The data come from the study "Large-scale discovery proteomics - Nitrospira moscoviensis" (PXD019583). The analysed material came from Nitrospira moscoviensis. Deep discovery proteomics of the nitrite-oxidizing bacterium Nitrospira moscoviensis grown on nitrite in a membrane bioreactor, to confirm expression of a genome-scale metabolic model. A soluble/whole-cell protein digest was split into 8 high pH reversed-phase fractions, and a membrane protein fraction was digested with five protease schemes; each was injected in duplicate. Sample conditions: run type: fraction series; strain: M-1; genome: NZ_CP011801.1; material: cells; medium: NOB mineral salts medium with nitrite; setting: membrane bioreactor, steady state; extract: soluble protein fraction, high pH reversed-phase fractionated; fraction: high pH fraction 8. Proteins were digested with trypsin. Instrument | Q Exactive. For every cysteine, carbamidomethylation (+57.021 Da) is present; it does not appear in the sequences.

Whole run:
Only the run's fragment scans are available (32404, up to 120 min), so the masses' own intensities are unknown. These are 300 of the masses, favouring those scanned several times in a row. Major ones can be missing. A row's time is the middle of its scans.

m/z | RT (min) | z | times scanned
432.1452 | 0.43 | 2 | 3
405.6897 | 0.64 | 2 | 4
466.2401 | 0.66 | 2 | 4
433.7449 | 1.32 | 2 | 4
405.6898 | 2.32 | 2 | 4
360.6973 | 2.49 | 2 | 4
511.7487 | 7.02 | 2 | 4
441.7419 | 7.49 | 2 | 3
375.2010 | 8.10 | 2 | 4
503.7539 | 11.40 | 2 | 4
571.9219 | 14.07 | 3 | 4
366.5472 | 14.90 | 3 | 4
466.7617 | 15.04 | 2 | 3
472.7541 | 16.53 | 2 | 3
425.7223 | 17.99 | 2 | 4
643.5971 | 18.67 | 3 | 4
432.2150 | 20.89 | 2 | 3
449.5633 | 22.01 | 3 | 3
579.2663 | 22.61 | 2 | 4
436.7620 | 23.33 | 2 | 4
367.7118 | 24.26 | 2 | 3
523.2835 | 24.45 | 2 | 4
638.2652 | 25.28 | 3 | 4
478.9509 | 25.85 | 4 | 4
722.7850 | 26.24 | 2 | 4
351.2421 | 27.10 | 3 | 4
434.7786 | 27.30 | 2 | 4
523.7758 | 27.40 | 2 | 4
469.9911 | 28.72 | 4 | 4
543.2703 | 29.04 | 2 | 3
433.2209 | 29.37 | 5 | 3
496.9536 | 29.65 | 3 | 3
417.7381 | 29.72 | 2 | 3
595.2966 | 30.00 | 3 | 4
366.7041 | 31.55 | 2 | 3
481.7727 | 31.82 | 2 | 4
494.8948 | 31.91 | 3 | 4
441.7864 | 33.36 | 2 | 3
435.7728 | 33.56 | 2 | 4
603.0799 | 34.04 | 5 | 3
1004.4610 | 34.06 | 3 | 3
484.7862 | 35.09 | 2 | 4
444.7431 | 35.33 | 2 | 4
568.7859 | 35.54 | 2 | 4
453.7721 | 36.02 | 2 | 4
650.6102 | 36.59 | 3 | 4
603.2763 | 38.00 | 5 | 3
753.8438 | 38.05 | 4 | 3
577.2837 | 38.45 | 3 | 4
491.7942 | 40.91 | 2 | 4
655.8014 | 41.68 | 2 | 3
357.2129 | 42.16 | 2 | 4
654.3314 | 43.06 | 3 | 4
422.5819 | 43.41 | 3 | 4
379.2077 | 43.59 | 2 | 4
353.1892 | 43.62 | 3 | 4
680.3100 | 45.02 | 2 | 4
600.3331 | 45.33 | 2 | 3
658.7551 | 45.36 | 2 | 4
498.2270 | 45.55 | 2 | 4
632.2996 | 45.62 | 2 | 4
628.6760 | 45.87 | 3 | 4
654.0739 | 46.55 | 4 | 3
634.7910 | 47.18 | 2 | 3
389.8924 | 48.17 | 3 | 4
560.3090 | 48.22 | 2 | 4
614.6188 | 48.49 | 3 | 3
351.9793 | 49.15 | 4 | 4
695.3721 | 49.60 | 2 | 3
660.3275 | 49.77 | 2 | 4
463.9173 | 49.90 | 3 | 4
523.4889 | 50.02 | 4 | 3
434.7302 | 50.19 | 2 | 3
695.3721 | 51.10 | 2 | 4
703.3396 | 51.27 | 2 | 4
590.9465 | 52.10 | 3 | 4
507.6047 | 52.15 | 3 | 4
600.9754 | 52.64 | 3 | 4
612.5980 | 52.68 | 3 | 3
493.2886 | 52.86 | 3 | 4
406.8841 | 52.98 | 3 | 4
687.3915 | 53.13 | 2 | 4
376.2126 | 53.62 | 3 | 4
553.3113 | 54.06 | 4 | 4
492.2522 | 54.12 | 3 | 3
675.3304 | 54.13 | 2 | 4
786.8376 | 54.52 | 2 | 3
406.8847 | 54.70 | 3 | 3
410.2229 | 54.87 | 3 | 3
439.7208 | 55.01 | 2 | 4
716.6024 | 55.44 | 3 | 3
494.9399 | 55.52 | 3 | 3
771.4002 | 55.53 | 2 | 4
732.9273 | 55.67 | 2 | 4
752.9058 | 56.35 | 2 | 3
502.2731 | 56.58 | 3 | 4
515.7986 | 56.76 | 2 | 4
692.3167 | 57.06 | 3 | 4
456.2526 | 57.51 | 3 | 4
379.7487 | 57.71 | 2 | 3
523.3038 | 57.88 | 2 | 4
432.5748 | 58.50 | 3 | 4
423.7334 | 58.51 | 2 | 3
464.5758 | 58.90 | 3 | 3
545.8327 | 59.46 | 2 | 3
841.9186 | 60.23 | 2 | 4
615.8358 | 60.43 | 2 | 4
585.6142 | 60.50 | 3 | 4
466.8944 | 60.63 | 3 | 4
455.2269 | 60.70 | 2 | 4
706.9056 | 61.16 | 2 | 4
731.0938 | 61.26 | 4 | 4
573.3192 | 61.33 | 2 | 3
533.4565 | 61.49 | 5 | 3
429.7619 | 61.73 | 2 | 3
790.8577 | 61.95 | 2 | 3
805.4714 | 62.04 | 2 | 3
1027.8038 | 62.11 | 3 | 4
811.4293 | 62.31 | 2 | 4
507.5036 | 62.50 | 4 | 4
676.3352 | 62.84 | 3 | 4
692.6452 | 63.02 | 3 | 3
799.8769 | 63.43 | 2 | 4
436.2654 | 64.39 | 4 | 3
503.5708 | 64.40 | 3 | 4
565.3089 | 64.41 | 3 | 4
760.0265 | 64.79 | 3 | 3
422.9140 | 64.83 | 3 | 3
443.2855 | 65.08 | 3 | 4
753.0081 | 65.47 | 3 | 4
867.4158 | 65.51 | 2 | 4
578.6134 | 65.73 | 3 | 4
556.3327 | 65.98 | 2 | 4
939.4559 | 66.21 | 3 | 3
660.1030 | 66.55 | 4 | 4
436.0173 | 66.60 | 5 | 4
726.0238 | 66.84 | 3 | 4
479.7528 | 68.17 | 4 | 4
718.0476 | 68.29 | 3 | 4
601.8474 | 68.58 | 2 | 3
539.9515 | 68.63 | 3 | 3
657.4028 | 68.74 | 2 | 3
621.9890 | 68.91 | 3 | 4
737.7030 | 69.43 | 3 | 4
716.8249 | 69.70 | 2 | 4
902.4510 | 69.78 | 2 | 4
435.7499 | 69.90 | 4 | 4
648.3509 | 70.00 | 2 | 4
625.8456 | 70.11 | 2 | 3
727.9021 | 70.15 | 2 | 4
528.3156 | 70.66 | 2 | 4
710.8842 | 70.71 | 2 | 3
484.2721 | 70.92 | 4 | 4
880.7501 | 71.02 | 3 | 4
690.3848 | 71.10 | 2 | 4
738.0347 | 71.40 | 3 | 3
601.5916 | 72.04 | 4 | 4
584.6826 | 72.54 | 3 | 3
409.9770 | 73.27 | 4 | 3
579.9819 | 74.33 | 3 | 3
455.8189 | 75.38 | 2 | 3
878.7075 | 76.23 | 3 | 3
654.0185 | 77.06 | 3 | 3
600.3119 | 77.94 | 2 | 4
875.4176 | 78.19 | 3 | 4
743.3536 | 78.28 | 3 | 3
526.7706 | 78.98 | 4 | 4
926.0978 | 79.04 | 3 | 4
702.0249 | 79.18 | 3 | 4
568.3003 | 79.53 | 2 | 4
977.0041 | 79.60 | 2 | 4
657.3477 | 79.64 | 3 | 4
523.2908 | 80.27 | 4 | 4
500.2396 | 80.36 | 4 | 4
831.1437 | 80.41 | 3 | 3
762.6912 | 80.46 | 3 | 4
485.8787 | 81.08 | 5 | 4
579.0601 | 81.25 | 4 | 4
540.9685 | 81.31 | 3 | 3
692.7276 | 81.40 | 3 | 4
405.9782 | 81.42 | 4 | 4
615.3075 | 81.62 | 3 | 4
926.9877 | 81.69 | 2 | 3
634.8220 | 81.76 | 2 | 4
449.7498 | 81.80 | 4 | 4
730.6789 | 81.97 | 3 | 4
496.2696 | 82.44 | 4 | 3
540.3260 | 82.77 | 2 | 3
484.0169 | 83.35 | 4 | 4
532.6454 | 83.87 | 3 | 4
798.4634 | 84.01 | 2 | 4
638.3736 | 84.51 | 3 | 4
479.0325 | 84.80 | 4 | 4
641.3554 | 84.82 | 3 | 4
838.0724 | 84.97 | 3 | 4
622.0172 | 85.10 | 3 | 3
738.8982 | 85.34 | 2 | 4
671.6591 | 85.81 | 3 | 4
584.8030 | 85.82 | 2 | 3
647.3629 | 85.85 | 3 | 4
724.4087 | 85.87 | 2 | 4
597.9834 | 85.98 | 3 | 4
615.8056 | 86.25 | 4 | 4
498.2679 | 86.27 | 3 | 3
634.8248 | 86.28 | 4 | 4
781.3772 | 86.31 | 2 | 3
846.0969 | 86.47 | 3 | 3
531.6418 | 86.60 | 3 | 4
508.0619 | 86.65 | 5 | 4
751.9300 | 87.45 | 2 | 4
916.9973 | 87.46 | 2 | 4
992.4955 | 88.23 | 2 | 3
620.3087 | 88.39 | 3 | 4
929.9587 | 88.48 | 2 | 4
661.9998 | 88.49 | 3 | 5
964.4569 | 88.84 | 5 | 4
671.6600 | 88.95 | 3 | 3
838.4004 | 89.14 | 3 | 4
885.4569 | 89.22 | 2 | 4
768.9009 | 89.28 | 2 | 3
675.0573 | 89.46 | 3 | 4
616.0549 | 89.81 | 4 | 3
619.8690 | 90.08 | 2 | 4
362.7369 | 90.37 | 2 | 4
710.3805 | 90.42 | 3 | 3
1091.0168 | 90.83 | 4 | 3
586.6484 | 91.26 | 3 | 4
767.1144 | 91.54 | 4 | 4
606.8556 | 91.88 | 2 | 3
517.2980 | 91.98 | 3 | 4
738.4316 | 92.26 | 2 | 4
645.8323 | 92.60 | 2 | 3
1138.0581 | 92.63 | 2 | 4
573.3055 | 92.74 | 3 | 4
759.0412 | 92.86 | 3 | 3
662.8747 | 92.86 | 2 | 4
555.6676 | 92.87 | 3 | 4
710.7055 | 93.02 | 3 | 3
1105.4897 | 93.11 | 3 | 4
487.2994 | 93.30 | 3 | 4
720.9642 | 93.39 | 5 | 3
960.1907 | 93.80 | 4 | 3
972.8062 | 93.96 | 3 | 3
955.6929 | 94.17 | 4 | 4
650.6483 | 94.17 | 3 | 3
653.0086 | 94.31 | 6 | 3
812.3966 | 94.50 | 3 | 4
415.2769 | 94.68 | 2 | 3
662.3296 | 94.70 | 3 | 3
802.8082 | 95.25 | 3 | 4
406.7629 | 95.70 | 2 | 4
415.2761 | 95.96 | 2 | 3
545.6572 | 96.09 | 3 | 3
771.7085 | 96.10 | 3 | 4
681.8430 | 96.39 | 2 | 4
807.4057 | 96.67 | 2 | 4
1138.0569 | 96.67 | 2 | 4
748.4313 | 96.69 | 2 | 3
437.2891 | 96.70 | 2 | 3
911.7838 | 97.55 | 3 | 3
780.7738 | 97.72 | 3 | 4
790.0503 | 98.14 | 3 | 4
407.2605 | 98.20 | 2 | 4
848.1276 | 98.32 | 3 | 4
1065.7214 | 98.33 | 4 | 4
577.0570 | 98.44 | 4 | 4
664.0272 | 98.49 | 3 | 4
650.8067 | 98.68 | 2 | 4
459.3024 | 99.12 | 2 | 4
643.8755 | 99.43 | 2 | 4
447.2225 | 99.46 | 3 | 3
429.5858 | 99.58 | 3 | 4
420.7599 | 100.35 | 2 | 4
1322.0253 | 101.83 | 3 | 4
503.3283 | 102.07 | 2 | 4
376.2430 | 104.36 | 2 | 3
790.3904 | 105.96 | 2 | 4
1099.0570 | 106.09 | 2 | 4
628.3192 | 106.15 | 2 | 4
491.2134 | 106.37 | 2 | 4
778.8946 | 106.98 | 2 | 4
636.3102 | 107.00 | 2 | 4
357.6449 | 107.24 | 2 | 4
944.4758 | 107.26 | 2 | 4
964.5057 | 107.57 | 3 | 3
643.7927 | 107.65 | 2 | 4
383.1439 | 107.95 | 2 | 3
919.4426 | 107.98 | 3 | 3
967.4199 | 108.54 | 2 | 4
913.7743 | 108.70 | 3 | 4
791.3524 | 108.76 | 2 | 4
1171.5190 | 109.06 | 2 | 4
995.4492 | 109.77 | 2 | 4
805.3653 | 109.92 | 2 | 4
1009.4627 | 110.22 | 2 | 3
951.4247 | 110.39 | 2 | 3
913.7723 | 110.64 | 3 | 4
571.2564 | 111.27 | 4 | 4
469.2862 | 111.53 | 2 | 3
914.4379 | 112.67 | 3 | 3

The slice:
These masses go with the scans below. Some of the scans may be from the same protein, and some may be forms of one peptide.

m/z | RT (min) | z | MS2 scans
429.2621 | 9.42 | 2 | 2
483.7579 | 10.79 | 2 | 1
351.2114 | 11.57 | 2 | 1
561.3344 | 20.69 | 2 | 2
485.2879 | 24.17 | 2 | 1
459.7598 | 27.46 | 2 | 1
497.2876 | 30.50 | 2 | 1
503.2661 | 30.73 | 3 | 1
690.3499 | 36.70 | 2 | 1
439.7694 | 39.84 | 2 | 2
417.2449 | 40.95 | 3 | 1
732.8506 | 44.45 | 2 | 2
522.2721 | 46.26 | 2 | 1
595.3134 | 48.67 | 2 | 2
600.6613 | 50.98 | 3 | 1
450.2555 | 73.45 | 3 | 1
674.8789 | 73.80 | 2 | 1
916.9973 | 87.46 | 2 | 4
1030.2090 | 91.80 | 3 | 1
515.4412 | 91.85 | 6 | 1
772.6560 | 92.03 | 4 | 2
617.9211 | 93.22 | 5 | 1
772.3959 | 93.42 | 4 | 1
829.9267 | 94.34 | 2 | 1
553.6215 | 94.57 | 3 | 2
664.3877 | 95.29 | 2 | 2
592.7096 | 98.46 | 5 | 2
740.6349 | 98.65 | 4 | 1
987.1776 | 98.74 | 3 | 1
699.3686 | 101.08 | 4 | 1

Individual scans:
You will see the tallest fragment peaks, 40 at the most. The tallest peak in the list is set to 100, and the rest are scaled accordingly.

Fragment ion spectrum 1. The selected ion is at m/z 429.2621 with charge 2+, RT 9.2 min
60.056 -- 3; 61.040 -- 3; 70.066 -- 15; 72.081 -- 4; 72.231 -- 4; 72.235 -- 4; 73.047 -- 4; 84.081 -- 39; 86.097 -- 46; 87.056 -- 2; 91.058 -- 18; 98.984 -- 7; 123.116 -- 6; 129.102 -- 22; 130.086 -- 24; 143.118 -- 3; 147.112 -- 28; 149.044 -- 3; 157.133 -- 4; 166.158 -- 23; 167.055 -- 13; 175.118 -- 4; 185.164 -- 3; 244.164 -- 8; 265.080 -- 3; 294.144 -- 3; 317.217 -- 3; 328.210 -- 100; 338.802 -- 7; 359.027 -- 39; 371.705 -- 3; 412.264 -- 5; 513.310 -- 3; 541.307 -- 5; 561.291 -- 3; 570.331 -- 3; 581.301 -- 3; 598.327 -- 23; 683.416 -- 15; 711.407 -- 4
Explained peaks: immonium K-NH3 84.081, immonium L/I 86.097, y1-H2O 129.102, y1-NH3 130.086, y1 147.112, y3 317.217, b4 412.264, a5 513.310, b5 541.307, a6 570.331, b6-NH3 581.301, b6 598.327, a7 683.416, b7 711.407
Candidate sequences:
#1 RLAAEGIK (confident)

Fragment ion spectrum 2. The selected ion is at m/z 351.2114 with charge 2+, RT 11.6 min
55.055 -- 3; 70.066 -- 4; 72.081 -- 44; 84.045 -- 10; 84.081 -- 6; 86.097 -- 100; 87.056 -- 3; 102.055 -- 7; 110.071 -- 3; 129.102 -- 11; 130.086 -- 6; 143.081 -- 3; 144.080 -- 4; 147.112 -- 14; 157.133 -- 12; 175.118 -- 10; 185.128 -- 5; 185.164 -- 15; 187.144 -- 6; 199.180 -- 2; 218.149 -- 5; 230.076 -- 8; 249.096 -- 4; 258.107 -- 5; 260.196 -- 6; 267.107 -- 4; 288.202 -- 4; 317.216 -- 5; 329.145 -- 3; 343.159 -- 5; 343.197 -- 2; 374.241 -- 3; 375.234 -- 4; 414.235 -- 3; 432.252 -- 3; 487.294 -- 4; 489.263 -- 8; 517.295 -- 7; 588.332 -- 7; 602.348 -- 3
Explained peaks: immonium E-H2O 84.045, immonium K-NH3 84.081, immonium L/I 86.097, immonium E 102.055, y1-H2O 129.102, y1-NH3 130.086, int(AA) 143.081, y1 147.112, a2 157.133, b2 185.128, int(AEG) 258.107, y2 260.196, y3 317.216, int(AAEG) 329.145, y5 517.295, y6 588.332
Candidate sequences:
#1 LAAEGIK (confident)

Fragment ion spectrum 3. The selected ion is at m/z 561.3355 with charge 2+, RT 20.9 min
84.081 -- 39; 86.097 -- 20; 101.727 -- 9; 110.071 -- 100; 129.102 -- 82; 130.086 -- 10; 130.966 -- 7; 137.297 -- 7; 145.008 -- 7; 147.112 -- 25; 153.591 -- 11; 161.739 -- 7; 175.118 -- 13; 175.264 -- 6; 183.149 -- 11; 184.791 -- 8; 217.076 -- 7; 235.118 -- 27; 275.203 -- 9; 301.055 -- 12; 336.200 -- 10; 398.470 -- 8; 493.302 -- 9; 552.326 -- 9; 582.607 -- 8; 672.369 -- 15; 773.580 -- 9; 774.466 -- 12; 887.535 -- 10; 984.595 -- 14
Explained peaks: immonium K-NH3 84.081, immonium L/I 86.097, immonium H 110.071, y1-H2O 129.102, y1-NH3 130.086, y1 147.112, b2 235.118, y2 275.203, precursor-H2O++ 552.326, y7 774.466, y8 887.535, y9 984.595
Candidate sequences:
#1 HPLTDIGLKK (confident)

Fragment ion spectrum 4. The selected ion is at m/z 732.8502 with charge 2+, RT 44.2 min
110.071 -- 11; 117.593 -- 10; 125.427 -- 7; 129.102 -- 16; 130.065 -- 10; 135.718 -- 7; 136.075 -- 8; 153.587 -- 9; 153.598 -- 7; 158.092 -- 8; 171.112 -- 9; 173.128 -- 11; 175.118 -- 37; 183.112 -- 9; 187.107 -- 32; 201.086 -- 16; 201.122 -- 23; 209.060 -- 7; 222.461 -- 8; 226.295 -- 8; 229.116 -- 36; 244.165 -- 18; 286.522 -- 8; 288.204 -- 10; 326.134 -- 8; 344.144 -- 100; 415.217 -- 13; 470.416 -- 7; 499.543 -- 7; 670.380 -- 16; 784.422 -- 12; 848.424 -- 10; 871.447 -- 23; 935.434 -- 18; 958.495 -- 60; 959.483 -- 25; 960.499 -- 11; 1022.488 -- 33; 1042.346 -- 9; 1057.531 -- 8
Explained peaks: y1-NH3 158.092, y1 175.118, a2 201.122, b2 229.116, y2 288.204, b3-H2O 326.134, b3 344.144, y7-CH4SO 784.422, y7 848.424, y9-CH4SO 958.495, y9 1022.488
Candidate sequences:
#1 LDDVSSNGM[+15.9949]ELIR (confident)

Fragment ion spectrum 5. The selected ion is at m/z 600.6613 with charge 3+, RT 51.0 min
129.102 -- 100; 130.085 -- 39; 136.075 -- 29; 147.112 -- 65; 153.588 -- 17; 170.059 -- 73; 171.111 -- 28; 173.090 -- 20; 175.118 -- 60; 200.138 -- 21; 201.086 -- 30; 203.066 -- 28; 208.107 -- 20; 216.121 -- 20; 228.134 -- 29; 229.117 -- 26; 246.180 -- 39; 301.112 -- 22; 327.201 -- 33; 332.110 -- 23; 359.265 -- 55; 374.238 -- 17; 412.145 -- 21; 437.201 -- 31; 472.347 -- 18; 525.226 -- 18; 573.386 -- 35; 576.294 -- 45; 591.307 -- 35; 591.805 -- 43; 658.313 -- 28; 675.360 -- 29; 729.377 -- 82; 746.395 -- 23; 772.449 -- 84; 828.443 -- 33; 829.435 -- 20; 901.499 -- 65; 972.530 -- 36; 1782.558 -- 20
Explained peaks: y1-H2O 129.102, y1-NH3 130.085, y1 147.112, y2 246.180, int(GDQ) 301.112, int(SDE) 332.110, y3 359.265, y4 472.347, b7 729.377, y7 772.449, b8 828.443, y8 901.499, y9 972.530
Candidate sequences:
#1 VKAVSDEVAEGDQILVK (confident)

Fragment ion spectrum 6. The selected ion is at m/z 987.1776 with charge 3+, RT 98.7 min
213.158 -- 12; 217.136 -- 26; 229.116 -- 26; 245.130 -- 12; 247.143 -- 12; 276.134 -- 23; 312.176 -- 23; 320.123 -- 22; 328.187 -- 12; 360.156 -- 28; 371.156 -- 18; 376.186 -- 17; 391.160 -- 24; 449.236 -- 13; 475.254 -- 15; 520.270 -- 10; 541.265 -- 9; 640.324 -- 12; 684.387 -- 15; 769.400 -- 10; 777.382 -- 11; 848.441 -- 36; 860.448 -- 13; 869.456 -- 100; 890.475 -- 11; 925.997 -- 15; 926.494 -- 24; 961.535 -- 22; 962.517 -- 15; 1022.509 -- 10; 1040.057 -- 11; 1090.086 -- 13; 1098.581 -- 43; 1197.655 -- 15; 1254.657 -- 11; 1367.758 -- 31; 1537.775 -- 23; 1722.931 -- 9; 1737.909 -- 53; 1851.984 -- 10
Explained peaks: int(VL) 213.158, a2 217.136, int(VE) 229.116, b2 245.130, int(FV) 247.143, int(FGA) 276.134, y2 312.176, int(DFG) 320.123, int(VEV) 328.187, b3 360.156, int(PGTD) 371.156, int(FVE) 376.186, int(DFGA) 391.160, y3 449.236, int(FVEV) 475.254, y4 520.270, y12++ 684.387, y7 848.441, y16-H2O++ 860.448, y16++ 869.456, y17++ 925.997, y17++ M+1 926.494, y8 961.535, y19++ 1040.057, y9 1098.581, y10 1197.655, y12 1367.758, y16 1737.909
Candidate sequences:
#1 IMDFGAFVEVLPGTDGLVHISQLAHHR (confident)

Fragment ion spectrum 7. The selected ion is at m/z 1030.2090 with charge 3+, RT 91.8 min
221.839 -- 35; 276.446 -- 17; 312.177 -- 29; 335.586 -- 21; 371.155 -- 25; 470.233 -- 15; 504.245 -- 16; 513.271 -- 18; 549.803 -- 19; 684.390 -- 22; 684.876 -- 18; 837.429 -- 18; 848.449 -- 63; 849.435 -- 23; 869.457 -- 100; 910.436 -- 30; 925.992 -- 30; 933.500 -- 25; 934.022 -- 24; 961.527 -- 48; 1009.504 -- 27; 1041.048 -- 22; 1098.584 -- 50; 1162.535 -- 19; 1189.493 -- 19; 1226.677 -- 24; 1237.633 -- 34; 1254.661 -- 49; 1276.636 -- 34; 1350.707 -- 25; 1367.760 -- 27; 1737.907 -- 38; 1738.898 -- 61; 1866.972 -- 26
Explained peaks: y2 312.177, int(PGTD) 371.155, y9++ 549.803, y12++ 684.390, y7 848.449, y16++ 869.457, b8 910.436, y17++ 925.992, y8 961.527, b9 1009.504, y9 1098.584, b11 1237.633, b12 1350.707, y12 1367.760, y16 1737.907, y16 M+1 1738.898
Candidate sequences:
#1 KIMDFGAFVEVLPGTDGLVHISQLAHHR via the M+1 peak (probable)

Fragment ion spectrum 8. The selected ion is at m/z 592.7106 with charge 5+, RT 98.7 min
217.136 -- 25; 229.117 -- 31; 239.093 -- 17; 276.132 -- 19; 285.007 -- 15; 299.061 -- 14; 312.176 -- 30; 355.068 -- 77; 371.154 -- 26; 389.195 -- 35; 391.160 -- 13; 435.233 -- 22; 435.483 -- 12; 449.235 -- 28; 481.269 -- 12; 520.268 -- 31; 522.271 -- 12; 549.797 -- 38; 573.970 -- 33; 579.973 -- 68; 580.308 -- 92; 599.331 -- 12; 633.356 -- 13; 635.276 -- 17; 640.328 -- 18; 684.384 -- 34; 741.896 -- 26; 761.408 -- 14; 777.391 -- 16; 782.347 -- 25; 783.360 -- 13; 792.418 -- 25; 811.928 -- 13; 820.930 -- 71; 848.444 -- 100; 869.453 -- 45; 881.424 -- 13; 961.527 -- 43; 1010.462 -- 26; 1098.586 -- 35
The same neutral mass as scan 6, at another charge and at about the same time. Recurring here: that scan's y2, y3, y4, y7, y8, y9, y12++ and y16++.
Explained peaks: a2 217.136, int(VE) 229.117, int(FGA) 276.132, y2 312.176, int(PGTD) 371.154, int(DFGA) 391.160, y3 449.235, y8++ 481.269, y4 520.268, y9++ 549.797, y16+++ 579.973, y16+++ M+1 580.308, y10++ 599.331, y5 633.356, b6 635.276, y12++ 684.384, y13++ 741.896, y6 761.408, b7 782.347, y14++ 792.418, y15-H2O++ 811.928, y15++ 820.930, y7 848.444, y16++ 869.453, b8 881.424, y8 961.527, b9 1010.462, y9 1098.586
Candidate sequences:
#1 IMDFGAFVEVLPGTDGLVHISQLAHHR (confident)

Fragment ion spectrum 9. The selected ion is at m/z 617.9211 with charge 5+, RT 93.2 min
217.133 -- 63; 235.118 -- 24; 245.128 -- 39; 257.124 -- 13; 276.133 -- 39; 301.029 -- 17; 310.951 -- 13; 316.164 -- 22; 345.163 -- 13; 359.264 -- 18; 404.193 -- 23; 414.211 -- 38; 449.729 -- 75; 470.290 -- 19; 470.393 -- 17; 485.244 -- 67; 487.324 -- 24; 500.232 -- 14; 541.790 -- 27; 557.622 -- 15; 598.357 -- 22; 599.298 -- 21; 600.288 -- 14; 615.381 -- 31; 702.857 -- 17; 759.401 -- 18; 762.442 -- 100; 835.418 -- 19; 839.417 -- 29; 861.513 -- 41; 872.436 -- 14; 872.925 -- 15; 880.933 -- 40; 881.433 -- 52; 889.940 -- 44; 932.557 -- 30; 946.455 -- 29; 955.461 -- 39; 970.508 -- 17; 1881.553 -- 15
Explained peaks: int(PF-CO) 217.133, b2 235.118, int(PF) 245.128, int(QQ) 257.124, int(FQ) 276.133, int(PFA) 316.164, b3-H2O 345.163, y3 359.264, int(FQQ) 404.193, b7++ 414.211, b8++ 449.729, y4-NH3 470.290, b9++ 485.244, y4 487.324, b4 500.232, b10++ 541.790, y5-NH3 598.357, b5 599.298, y5 615.381, b14++ 702.857, b15++ 759.401, y6 762.442, b16++ 839.417, y7 861.513, b17-H2O++ 880.933, b8-NH3 881.433, b17++ 889.940, y8 932.557, b18-H2O++ 946.455, b18++ 955.461
Candidate sequences:
#1 HPQHVVEAALAGGHICTMPFAVFQQLVK (confident)

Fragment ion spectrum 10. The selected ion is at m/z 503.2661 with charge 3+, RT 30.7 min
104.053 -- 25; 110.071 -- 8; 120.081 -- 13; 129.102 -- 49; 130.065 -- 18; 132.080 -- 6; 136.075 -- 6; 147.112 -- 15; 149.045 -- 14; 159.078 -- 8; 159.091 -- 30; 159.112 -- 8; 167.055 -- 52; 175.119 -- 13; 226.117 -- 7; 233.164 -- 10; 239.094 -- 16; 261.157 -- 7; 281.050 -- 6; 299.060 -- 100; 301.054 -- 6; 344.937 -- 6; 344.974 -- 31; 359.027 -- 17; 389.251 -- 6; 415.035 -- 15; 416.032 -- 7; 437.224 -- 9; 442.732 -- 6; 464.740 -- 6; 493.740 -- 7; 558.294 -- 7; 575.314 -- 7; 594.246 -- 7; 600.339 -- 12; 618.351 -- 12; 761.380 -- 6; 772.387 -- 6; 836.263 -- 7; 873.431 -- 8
Explained peaks: immonium F 120.081, y1-H2O 129.102, y1 147.112, immonium W 159.091, b3 389.251, b5-NH3 558.294, b5 575.314, y5-H2O 600.339, y5 618.351, b7-NH3 873.431
Candidate sequences:
#1 KFLADWETQNKK (probable)

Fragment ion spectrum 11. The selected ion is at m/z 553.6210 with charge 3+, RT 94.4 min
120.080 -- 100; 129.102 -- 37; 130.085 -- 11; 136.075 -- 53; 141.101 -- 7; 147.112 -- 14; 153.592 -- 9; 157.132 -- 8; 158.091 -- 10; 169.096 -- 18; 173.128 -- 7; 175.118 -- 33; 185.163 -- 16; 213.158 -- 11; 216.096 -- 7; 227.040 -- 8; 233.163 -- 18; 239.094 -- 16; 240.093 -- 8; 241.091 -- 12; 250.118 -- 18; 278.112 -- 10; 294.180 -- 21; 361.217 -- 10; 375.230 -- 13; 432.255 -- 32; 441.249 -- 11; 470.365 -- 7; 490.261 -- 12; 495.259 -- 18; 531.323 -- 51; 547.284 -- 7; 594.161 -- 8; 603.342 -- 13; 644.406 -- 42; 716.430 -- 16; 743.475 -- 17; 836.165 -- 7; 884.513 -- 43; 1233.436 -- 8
Explained peaks: immonium F 120.080, immonium Y 136.075, y1-NH3 158.091, y1 175.118, int(VL-CO) 185.163, int(VL) 213.158, a2 250.118, b2 278.112, y3 361.217, y4 432.255, y5 531.323, y6 644.406, y7 743.475
Candidate sequences:
#1 NYDFQTFVLVASVR (confident)
Further peaks fit a co-eluting peptide: FIASQMVPAILDVTR [z=3] - y4 490.261, b5 547.284, y5 603.342, y6 716.430, y8 884.513

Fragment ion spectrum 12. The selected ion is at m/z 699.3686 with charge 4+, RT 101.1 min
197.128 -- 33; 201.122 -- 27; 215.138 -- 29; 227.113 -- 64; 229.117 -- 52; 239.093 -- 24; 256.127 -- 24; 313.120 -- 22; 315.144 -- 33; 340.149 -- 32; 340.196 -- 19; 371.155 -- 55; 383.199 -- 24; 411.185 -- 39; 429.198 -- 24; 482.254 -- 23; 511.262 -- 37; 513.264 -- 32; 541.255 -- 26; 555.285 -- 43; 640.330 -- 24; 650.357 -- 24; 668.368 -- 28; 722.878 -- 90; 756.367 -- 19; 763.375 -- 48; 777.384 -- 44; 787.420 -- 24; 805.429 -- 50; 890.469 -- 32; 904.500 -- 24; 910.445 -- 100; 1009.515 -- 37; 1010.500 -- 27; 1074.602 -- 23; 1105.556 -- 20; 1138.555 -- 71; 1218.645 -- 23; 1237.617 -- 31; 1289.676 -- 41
Explained peaks: int(IS) 201.122, y2 227.113, int(VE) 229.117, int(PGT) 256.127, y3 340.196, int(PGTD) 371.155, y14+++ 482.254, int(PGTDGL) 541.255, y5 555.285, y6-H2O 650.357, y6 668.368, y14++ 722.878, b7 763.375, y7-H2O 787.420, y7 805.429, y8 904.500, b8 910.445, b9 1009.515, y10 1074.602, b10 1138.555, b11 1237.617
Candidate sequences:
#1 KIMDFGAFVEVLPGTDGLVHISQLAH (confident)

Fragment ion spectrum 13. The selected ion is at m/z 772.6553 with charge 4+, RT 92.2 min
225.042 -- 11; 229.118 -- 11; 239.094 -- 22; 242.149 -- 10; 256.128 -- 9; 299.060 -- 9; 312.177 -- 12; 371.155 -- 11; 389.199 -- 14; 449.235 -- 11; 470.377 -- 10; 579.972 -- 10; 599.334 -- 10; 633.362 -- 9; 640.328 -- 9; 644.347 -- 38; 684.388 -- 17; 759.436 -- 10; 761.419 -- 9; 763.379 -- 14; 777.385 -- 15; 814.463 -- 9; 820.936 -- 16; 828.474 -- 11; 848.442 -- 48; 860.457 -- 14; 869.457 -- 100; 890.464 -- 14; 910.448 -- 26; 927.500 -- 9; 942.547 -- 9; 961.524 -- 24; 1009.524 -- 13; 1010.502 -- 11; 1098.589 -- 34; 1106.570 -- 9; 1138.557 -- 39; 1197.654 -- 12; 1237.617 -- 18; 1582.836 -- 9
Against scan 8, the neutral mass is about 128.08 Da heavier. The peaks in common include that scan's y7, y8, y9, y10++, y12++, y15++, y16++ and y16+++. Shifted by that mass: scan 8's b9 to 1138.557 (b10 here).
Explained peaks: int(VE) 229.118, int(QL) 242.149, int(PGT) 256.128, y2 312.177, int(PGTD) 371.155, y3 449.235, y16+++ 579.972, y10++ 599.334, y5 633.362, y12++ 684.388, y6 761.419, b7 763.379, y15++ 820.936, y7 848.442, y16-H2O++ 860.457, y16++ 869.457, b8 910.448, y8 961.524, b9 1009.524, y9 1098.589, b10 1138.557, y10 1197.654, b11 1237.617
Candidate sequences:
#1 KIMDFGAFVEVLPGTDGLVHISQLAHHR (confident)

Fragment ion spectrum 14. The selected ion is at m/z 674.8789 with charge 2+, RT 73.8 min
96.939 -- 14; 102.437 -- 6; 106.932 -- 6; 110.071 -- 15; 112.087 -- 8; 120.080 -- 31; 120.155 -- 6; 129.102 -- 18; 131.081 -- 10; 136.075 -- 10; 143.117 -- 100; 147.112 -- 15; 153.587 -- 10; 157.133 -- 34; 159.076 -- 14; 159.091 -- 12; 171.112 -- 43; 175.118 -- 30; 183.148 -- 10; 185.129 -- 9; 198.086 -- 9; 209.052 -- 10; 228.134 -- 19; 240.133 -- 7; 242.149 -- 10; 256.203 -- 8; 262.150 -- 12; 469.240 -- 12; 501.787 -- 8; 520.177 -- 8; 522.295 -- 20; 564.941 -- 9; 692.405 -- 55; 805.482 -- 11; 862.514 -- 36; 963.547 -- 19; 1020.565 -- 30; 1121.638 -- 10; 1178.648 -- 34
Explained peaks: immonium R-NH3 112.087, immonium F 120.080, int(GT-CO) 131.081, a2 143.117, int(GT) 159.076, b2 171.112, y1 175.118, b3 228.134, y2 262.150, b6-H2O 469.240, y10-H2O++ 501.787, y4 522.295, y6 692.405, y7 805.482, y8 862.514, y9 963.547, y10 1020.565, y11 1121.638, y12 1178.648
Candidate sequences:
#1 AVGTGTGLGLFLSR (confident)

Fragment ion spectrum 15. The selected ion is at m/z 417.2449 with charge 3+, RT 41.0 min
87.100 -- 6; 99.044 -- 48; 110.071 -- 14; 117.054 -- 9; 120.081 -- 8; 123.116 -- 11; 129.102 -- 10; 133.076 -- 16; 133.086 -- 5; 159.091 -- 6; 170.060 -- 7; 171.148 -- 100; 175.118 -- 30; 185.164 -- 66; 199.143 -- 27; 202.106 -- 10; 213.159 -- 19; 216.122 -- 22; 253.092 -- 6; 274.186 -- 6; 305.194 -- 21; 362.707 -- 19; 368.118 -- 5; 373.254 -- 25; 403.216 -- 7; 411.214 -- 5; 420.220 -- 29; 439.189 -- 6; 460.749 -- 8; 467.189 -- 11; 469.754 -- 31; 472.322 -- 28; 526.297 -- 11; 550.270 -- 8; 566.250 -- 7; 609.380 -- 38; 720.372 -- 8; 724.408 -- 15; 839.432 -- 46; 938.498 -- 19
Explained peaks: immonium H 110.071, a2 171.148, y1 175.118, int(VI-CO) 185.164, b2 199.143, int(VI) 213.159, int(DH) 253.092, y2 274.186, y5++ 305.194, y6++ 362.707, int(DDH) 368.118, y3 373.254, y7-H2O++ 411.214, y7++ 420.220, y8-H2O++ 460.749, int(VDDH) 467.189, y8++ 469.754, y4 472.322, y9++ 526.297, y5 609.380, y6 724.408, y7 839.432, y8 938.498
Candidate sequences:
#1 VVIVDDHVVVR (confident)

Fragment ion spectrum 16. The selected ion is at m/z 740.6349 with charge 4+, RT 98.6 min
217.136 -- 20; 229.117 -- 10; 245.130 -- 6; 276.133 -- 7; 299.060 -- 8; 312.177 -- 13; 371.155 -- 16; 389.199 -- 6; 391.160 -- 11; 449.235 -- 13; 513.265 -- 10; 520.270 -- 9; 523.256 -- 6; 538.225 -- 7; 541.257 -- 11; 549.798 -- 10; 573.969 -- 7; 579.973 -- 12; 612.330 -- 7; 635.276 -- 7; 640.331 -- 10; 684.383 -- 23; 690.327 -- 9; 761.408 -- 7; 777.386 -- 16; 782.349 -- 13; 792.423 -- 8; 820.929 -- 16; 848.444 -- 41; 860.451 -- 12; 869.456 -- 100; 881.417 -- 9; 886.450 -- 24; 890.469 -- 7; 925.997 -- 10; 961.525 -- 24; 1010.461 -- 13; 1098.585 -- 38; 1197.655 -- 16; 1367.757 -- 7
The same neutral mass as scan 6, in a different charge state and at about the same time. Recurring here: scan 6's y7, y8, y9, y10, y12, y12++, y16++ and y17++.
Explained peaks: a2 217.136, int(VE) 229.117, b2 245.130, int(FGA) 276.133, y2 312.177, int(PGTD) 371.155, int(DFGA) 391.160, y3 449.235, y4 520.270, int(PGTDGL) 541.257, y9++ 549.798, y16+++ 579.973, b6 635.276, y12++ 684.383, y6 761.408, b7 782.349, y14++ 792.423, y15++ 820.929, y7 848.444, y16-H2O++ 860.451, y16++ 869.456, b8 881.417, y17++ 925.997, y8 961.525, b9 1010.461, y9 1098.585, y10 1197.655, y12 1367.757
Candidate sequences:
#1 IMDFGAFVEVLPGTDGLVHISQLAHHR (confident)

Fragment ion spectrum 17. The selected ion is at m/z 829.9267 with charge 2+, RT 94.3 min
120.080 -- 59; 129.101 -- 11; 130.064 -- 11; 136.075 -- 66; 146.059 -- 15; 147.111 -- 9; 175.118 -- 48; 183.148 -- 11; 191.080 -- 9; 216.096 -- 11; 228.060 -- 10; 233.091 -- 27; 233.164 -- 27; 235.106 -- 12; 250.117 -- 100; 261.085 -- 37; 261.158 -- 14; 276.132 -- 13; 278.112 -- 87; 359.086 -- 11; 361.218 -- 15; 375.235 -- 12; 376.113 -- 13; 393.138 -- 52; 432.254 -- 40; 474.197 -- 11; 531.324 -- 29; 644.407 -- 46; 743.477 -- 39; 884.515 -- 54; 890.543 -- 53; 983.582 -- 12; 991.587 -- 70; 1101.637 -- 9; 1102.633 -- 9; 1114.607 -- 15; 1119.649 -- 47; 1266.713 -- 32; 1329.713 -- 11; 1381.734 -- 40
Same neutral mass as scan 11, in a different charge state and at about the same time. Recurring here: scan 11's b2, y1, y3, y4, y5, y6 and y7.
Explained peaks: immonium F 120.080, immonium Y 136.075, y1 175.118, a2 250.117, b2-NH3 261.085, int(FQ) 276.132, b2 278.112, y3 361.218, b3-NH3 376.113, b3 393.138, y4 432.254, y5 531.324, y6 644.407, y7 743.477, y8 890.543, y9 991.587, y10-H2O 1101.637, y10-H2O M+1 1102.633, y10 1119.649, y11 1266.713, y12 1381.734
Candidate sequences:
#1 NYDFQTFVLVASVR (confident)

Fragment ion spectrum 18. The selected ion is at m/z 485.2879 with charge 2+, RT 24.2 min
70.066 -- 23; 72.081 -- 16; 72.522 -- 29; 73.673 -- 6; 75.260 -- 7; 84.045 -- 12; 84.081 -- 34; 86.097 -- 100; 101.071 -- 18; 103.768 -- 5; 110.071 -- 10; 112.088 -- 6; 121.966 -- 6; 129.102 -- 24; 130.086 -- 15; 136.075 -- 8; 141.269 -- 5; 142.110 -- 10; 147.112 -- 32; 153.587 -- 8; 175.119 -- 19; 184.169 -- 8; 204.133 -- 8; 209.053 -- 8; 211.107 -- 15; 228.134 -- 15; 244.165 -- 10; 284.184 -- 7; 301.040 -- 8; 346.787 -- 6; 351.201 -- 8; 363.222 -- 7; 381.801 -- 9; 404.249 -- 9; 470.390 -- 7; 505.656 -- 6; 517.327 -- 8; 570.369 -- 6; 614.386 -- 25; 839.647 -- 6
Explained peaks: immonium P 70.066, immonium V 72.081, immonium Q-NH3 84.045, immonium K-NH3 84.081, immonium L/I 86.097, immonium Q 101.071, y1-H2O 129.102, y1-NH3 130.086, y1 147.112, b2-NH3 211.107, b2 228.134, y4 404.249, y5 517.327, y6 614.386
Candidate sequences:
#1 LNQPLGTVK (confident)

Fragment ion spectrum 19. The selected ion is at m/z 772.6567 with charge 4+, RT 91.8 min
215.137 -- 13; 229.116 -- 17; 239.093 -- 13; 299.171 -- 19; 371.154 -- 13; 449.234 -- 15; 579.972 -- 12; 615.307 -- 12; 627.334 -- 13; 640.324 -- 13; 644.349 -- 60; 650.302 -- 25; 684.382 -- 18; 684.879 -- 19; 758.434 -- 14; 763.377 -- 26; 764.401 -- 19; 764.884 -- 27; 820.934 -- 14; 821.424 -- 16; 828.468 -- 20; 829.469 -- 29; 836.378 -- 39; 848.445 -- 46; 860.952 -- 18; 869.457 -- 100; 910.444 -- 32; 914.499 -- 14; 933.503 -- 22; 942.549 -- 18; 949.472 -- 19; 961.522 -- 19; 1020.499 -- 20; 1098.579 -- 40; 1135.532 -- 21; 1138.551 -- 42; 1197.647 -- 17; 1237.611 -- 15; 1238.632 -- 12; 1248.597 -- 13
Same precursor as scan 13 and at about the same time. Recurring here: that scan's y7, y8, y9, y10, y12++, y15++, y16++ and y16+++.
Explained peaks: int(VE) 229.116, int(PGTD) 371.154, y3 449.234, y16+++ 579.972, y12++ 684.382, y12++ M+1 684.879, b7 763.377, y15++ 820.934, y7 848.445, y16-NH3++ 860.952, y16++ 869.457, b8 910.444, y26+++ 949.472, y8 961.522, y9 1098.579, b10 1138.551, y10 1197.647, b11 1237.611
Candidate sequences:
#1 KIMDFGAFVEVLPGTDGLVHISQLAHHR (probable)

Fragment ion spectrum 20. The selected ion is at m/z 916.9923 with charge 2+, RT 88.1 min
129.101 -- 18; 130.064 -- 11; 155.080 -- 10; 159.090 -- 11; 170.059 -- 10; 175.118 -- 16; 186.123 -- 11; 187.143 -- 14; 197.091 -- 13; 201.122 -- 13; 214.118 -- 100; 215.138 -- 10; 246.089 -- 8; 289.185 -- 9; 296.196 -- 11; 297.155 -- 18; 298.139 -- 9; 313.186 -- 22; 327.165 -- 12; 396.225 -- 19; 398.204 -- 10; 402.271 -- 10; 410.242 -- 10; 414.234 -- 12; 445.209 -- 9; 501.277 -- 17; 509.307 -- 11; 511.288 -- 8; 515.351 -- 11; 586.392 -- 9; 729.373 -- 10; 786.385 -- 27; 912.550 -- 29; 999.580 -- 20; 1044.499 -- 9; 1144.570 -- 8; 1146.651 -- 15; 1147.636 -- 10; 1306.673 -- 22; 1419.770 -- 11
Explained peaks: y1-H2O 129.101, a2 186.123, int(TL-CO) 187.143, b2-NH3 197.091, y2-NH3 201.122, b2 214.118, int(TL) 215.138, y3 289.185, b3 313.186, int(PTQ) 327.165, b4-H2O 396.225, int(PTQA) 398.204, y4 402.271, b4 414.234, b5-H2O 509.307, int(PTQAL) 511.288, y5 515.351, y6 586.392, y9 912.550, y10 999.580, y11 1146.651, y12 1306.673, y13 1419.770
Candidate sequences:
#1 VNVTLCFSPTQALLAAK (probable)

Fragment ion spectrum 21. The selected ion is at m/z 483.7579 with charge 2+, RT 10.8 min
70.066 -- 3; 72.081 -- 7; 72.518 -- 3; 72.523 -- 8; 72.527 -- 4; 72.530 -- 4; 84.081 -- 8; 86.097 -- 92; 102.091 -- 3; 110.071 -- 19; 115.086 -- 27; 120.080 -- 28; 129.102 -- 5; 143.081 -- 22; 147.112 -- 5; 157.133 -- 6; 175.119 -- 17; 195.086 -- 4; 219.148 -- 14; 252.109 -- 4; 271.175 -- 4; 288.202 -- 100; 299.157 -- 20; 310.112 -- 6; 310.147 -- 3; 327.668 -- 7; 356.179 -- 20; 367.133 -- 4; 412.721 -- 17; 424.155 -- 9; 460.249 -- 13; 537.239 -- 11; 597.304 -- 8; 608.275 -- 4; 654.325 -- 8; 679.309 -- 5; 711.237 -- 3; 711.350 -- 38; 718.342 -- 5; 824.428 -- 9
Explained peaks: immonium L/I 86.097, immonium H 110.071, a2 115.086, b2 143.081, y1 175.119, int(GH) 195.086, int(GGH) 252.109, y2-NH3 271.175, y2 288.202, y5++ 299.157, int(HGD) 310.112, y6++ 327.668, y7++ 356.179, int(GHGD) 367.133, y8++ 412.721, y4 460.249, y5 597.304, y6 654.325, b8 679.309, y7 711.350, y8 824.428
Candidate sequences:
#1 AALGGHGDIR (confident)

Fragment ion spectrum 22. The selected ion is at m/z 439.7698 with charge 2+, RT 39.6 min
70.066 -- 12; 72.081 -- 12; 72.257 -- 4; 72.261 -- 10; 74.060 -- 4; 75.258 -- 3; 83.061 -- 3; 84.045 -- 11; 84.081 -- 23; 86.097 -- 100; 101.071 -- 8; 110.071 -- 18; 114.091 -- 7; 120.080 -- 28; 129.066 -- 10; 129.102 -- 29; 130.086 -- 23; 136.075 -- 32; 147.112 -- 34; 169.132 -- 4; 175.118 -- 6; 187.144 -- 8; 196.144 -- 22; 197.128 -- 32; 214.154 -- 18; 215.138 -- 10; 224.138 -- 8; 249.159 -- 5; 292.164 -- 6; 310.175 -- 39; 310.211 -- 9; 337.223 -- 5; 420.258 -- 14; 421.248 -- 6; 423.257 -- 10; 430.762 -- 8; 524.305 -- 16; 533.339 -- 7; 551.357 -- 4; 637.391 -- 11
Explained peaks: immonium T 74.060, immonium Q-NH3 84.045, immonium K-NH3 84.081, immonium L/I 86.097, a1 101.071, y1-H2O 129.102, y1-NH3 130.086, immonium Y 136.075, y1 147.112, int(LT-CO) 187.144, int(LT-H2O) 197.128, a2 214.154, int(LT) 215.138, b2-H2O 224.138, y2-H2O 292.164, y2 310.175, b3-H2O 337.223, y3 423.257, precursor-H2O++ 430.762, y4 524.305, b5-H2O 551.357, y5 637.391
Candidate sequences:
#1 QILTIYK (confident)

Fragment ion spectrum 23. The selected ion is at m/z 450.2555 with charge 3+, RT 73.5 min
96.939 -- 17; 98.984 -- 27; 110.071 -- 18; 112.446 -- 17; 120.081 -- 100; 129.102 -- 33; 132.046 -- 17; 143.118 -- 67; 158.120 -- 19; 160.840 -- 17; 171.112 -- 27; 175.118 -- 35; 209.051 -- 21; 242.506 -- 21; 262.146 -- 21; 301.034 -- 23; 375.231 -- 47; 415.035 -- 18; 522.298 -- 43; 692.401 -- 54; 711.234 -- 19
Same neutral mass as scan 14, in a different charge state and at about the same time. Shared peaks include scan 14's b2, y1, y2, y4 and y6.
Explained peaks: immonium F 120.081, a2 143.118, b2 171.112, y1 175.118, y2 262.146, y3 375.231, y4 522.298, y6 692.401
Candidate sequences:
#1 AVGTGTGLGLFLSR (probable)

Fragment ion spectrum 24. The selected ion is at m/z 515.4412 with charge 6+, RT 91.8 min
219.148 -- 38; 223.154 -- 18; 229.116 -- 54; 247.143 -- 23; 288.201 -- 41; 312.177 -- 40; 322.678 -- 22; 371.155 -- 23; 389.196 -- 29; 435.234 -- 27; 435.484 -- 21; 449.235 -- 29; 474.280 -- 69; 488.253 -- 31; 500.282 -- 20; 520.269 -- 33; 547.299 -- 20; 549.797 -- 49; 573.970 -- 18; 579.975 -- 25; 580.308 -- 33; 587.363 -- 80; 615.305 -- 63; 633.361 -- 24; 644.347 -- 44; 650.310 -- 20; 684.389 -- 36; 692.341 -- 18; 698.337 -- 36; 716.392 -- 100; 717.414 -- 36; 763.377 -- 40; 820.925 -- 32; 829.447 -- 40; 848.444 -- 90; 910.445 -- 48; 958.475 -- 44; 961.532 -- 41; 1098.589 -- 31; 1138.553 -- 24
Same neutral mass as scan 19, in a different charge state and at about the same time. Recurring here: that scan's b10, y3, y7, y8, y9, y12++, y15++ and y16+++.
Explained peaks: y2 312.177, int(PGTD) 371.155, y3 449.235, b4 488.253, y4 520.269, y9++ 549.797, y16+++ 579.975, y16+++ M+1 580.308, y5 633.361, y12++ 684.389, b6 692.341, b7 763.377, y15++ 820.925, y7 848.444, b8 910.445, y8 961.532, y9 1098.589, b10 1138.553
Candidate sequences:
#1 KIMDFGAFVEVLPGTDGLVHISQLAHHR (confident)
Further peaks fit a co-eluting peptide: RTLEDTLEIWLR [z=3] - y2 288.201, y3 474.280, b4 500.282, y4 587.363, b5 615.305, b8 958.475

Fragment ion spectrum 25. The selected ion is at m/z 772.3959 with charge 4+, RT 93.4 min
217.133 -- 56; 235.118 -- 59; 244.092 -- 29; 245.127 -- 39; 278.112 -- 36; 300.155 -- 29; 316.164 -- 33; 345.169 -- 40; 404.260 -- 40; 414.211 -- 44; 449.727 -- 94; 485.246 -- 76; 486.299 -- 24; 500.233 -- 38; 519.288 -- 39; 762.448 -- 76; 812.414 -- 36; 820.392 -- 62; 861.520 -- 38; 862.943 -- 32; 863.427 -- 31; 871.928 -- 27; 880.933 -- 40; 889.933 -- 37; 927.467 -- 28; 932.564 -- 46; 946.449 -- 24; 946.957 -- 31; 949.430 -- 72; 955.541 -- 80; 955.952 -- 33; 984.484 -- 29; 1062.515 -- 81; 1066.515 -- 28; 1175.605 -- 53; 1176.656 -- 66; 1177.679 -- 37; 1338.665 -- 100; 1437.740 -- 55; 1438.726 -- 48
Explained peaks: b2 235.118, b5++ 300.155, int(PFA) 316.164, b3-H2O 345.169, b7++ 414.211, b8++ 449.727, b9++ 485.246, b4 500.233, y6 762.448, y7 861.520, b17-H2O++ 880.933, b17++ 889.933, y8 932.564, b18-H2O++ 946.449, b18-NH3++ 946.957, y10 1176.656
Candidate sequences:
#1 HPQHVVEAALAGGHICTMPFAVFQQLVK via the M+1 peak (probable)

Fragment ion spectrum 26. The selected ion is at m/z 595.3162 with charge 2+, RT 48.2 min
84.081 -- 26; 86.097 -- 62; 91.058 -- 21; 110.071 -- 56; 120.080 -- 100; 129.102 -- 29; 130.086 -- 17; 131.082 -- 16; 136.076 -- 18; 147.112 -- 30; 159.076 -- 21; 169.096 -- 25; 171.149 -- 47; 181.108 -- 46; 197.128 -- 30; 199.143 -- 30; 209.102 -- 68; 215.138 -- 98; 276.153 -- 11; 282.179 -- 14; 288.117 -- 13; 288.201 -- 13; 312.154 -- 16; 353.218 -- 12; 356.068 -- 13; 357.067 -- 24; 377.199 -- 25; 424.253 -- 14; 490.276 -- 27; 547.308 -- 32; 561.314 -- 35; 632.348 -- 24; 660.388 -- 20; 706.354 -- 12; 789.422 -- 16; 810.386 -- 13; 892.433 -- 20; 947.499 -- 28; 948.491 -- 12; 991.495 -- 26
Explained peaks: immonium K-NH3 84.081, immonium L/I 86.097, y1-H2O 129.102, y1-NH3 130.086, y1 147.112, a2 215.138, y2 276.153, int(SAE) 288.117, b3-H2O 312.154, y3 377.199, y4 490.276, y5 547.308, y6 660.388, y7 789.422, y9 947.499
Candidate sequences:
#1 EISAELGLTEK (confident)

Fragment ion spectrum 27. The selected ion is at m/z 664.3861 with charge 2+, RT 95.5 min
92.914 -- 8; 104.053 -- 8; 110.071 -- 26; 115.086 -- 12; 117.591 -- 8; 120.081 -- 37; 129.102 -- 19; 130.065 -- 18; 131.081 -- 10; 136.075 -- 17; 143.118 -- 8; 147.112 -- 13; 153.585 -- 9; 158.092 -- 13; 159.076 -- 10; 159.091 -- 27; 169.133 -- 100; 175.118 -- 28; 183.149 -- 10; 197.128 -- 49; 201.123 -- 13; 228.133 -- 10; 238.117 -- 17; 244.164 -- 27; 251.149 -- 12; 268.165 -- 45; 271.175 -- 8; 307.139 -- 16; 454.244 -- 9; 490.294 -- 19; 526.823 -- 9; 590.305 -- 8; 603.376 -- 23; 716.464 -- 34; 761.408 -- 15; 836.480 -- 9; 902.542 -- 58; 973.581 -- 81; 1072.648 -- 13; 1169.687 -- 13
Explained peaks: a2 131.081, y1-NH3 158.092, b2 159.076, immonium W 159.091, int(PV-CO) 169.133, y1 175.118, int(PV) 197.128, a3 228.133, b3-H2O 238.117, int(PVA) 268.165, int(PVAW) 454.244, y4 490.294, y5 603.376, y6 716.464, y7 902.542, y8 973.581, y9 1072.648, y10 1169.687
Candidate sequences:
#1 GTPVAWLITLTR (confident)

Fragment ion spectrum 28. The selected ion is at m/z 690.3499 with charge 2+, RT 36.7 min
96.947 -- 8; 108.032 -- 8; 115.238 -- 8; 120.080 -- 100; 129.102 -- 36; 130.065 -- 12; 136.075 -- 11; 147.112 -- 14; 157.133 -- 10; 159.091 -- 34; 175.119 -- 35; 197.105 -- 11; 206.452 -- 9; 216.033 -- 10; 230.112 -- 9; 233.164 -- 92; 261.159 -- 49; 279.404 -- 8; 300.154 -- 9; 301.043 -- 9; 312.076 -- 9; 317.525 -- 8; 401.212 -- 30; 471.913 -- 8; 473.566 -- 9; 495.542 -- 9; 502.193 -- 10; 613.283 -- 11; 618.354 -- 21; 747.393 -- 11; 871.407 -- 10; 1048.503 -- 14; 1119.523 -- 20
Compared with scan 10, this peptide measures about 128.09 Da lighter. The peaks in common include that scan's y1 and y5. Shifted by that mass: scan 10's b3 to 261.159 (b2 here).
Explained peaks: immonium F 120.080, y1-H2O 129.102, y1 147.112, immonium W 159.091, int(TQ) 230.112, a2 233.164, b2 261.159, int(LAD) 300.154, int(ADWE) 502.193, y5 618.354, y6 747.393, y8 1048.503, y9 1119.523
Candidate sequences:
#1 FLADWETQNKK (confident)

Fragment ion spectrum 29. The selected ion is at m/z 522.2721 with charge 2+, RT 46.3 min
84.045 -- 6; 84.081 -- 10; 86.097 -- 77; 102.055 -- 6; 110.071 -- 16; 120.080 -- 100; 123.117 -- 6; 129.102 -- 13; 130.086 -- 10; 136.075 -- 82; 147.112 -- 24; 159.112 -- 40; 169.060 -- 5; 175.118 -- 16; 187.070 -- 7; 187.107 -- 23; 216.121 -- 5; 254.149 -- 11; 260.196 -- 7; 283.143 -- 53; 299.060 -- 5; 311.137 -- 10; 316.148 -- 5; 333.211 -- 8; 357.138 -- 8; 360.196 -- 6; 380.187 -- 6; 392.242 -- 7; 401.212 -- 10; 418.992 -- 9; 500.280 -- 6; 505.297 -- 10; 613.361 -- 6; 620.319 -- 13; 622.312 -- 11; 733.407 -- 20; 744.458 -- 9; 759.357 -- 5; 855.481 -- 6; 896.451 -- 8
Explained peaks: immonium K-NH3 84.081, immonium L/I 86.097, immonium F 120.080, y1-H2O 129.102, y1-NH3 130.086, immonium Y 136.075, y1 147.112, int(SV-CO) 159.112, int(SV) 187.107, a2 283.143, b2 311.137, y3 333.211, y5 505.297, y6 620.319, y7 733.407
Candidate sequences:
#1 FYLDTASVK (confident)

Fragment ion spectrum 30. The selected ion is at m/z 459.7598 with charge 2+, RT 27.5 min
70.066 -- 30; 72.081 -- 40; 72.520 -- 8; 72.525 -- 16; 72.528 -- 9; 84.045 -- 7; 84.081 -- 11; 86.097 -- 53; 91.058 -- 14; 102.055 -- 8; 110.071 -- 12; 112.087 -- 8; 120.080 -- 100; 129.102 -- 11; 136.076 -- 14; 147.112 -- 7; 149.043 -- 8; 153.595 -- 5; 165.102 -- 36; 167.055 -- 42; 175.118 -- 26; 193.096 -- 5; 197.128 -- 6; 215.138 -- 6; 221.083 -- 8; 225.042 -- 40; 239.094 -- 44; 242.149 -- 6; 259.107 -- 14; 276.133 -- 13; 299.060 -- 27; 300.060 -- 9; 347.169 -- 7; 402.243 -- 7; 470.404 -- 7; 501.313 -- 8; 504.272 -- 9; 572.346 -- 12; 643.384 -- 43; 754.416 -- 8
Explained peaks: immonium V 72.081, immonium Q-NH3 84.045, immonium L/I 86.097, immonium R-NH3 112.087, immonium F 120.080, y1 175.118, int(AAV) 242.149, b2-NH3 259.107, b2 276.133, b3 347.169, y3 402.243, y4 501.313, y5 572.346, y6 643.384, y7-NH3 754.416
Candidate sequences:
#1 FQAAVINR (confident)

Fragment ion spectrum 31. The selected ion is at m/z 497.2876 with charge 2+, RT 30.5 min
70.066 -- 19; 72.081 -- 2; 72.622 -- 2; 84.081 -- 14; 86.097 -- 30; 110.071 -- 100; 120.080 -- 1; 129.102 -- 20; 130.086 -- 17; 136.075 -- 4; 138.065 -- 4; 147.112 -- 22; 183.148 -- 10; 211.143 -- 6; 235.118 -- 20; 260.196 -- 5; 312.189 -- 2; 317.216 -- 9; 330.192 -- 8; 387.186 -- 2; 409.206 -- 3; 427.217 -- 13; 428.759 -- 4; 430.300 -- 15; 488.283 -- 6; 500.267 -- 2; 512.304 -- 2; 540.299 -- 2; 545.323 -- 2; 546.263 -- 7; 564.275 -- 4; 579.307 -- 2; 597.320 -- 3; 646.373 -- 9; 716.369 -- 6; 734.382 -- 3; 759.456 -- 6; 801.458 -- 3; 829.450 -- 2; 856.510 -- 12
Compared with scan 3, this peptide measures about 128.10 Da lighter. Recurring here: scan 3's b2 and y1. Shifted by that mass: scan 3's y7 to 646.373 (y6 here), y8 to 759.456 (y7 here), y9 to 856.510 (y8 here).
Explained peaks: immonium P 70.066, immonium K-NH3 84.081, immonium L/I 86.097, immonium H 110.071, y1-H2O 129.102, y1-NH3 130.086, y1 147.112, int(PL-CO) 183.148, int(PL) 211.143, b2 235.118, y2 260.196, int(PLT) 312.189, y3 317.216, b3-H2O 330.192, int(TDIG) 387.186, int(PLTD) 427.217, y8++ 428.759, y4 430.300, precursor-H2O++ 488.283, int(PLTDI) 540.299, y5 545.323, b5-H2O 546.263, b5 564.275, int(PLTDIG) 597.320, y6 646.373, b7-H2O 716.369, b7 734.382, y7 759.456, b8-H2O 829.450, y8 856.510
Candidate sequences:
#1 HPLTDIGLK (confident)

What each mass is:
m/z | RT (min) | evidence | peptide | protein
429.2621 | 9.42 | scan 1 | RLAAEGIK | tal
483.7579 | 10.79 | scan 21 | AALGGHGDIR | devR
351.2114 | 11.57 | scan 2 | LAAEGIK | tal
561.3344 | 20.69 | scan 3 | HPLTDIGLKK | tal
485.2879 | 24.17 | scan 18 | LNQPLGTVK | Putative RNA polymerase sigma factor, sigma-24-like protein (A0A0K2GD37)
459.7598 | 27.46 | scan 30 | FQAAVINR | histidine kinase (A0A0K2G9Q6)
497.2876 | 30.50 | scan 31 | HPLTDIGLK | tal
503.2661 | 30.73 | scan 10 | KFLADWETQNKK | tal
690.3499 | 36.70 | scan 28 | FLADWETQNKK | tal
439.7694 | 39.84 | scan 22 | QILTIYK | tal
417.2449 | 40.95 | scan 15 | VVIVDDHVVVR | devR
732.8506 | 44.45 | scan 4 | LDDVSSNGM[+15.9949]ELIR | tal
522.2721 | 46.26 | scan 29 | FYLDTASVK | tal
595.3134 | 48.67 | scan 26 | EISAELGLTEK | devR
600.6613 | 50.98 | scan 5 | VKAVSDEVAEGDQILVK | pnp
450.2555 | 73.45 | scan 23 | AVGTGTGLGLFLSR | histidine kinase (A0A0K2G9Q6)
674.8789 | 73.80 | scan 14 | AVGTGTGLGLFLSR | histidine kinase (A0A0K2G9Q6)
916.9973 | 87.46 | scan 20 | VNVTLCFSPTQALLAAK | tal
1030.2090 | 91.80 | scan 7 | KIMDFGAFVEVLPGTDGLVHISQLAHHR via the M+1 peak | pnp
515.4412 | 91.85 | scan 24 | KIMDFGAFVEVLPGTDGLVHISQLAHHR | pnp
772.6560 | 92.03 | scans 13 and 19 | KIMDFGAFVEVLPGTDGLVHISQLAHHR | pnp
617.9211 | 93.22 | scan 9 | HPQHVVEAALAGGHICTMPFAVFQQLVK | tal
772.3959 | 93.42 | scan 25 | HPQHVVEAALAGGHICTMPFAVFQQLVK via the M+1 peak | tal
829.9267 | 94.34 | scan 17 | NYDFQTFVLVASVR | tal
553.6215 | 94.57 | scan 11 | NYDFQTFVLVASVR | tal
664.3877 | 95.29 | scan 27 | GTPVAWLITLTR | Putative RNA polymerase sigma factor, sigma-24-like protein (A0A0K2GD37)
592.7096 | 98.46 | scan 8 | IMDFGAFVEVLPGTDGLVHISQLAHHR | pnp
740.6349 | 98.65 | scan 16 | IMDFGAFVEVLPGTDGLVHISQLAHHR | pnp
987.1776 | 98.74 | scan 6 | IMDFGAFVEVLPGTDGLVHISQLAHHR | pnp
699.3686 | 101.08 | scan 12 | KIMDFGAFVEVLPGTDGLVHISQLAH | pnp

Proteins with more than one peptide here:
- Scans 1, 2, 3, 4, 9, 10, 11, 17, 20, 22, 25, 28, 29 and 31: 12 peptides of Probable transaldolase (tal, A0A0K2G788). These scans cover residues 3-11, 96-120 and 133-215 of its 215 residues.
- Scans 5, 6, 7, 8, 12, 13, 16, 19 and 24: 4 peptides of Polyribonucleotide nucleotidyltransferase (pnp, A0A0K2GJQ2). These scans cover residues 629-673 of its 705 residues.
- Scans 14, 23 and 30: 2 peptides of histidine kinase (NITMOv2_1163, A0A0K2G9Q6). These scans cover residues 76-83 and 334-347 of its 384 residues.
- Scans 15, 21 and 26: 3 peptides of Transcriptional regulatory protein DevR (DosR) (devR, A0A0K2GH63). These scans cover residues 11-21, 26-35 and 178-188 of its 219 residues.
- Scans 18 and 27: 2 peptides of Putative RNA polymerase sigma factor, sigma-24-like protein (NITMOv2_2457, A0A0K2GD37). These scans cover residues 76-87 and 167-175 of its 199 residues.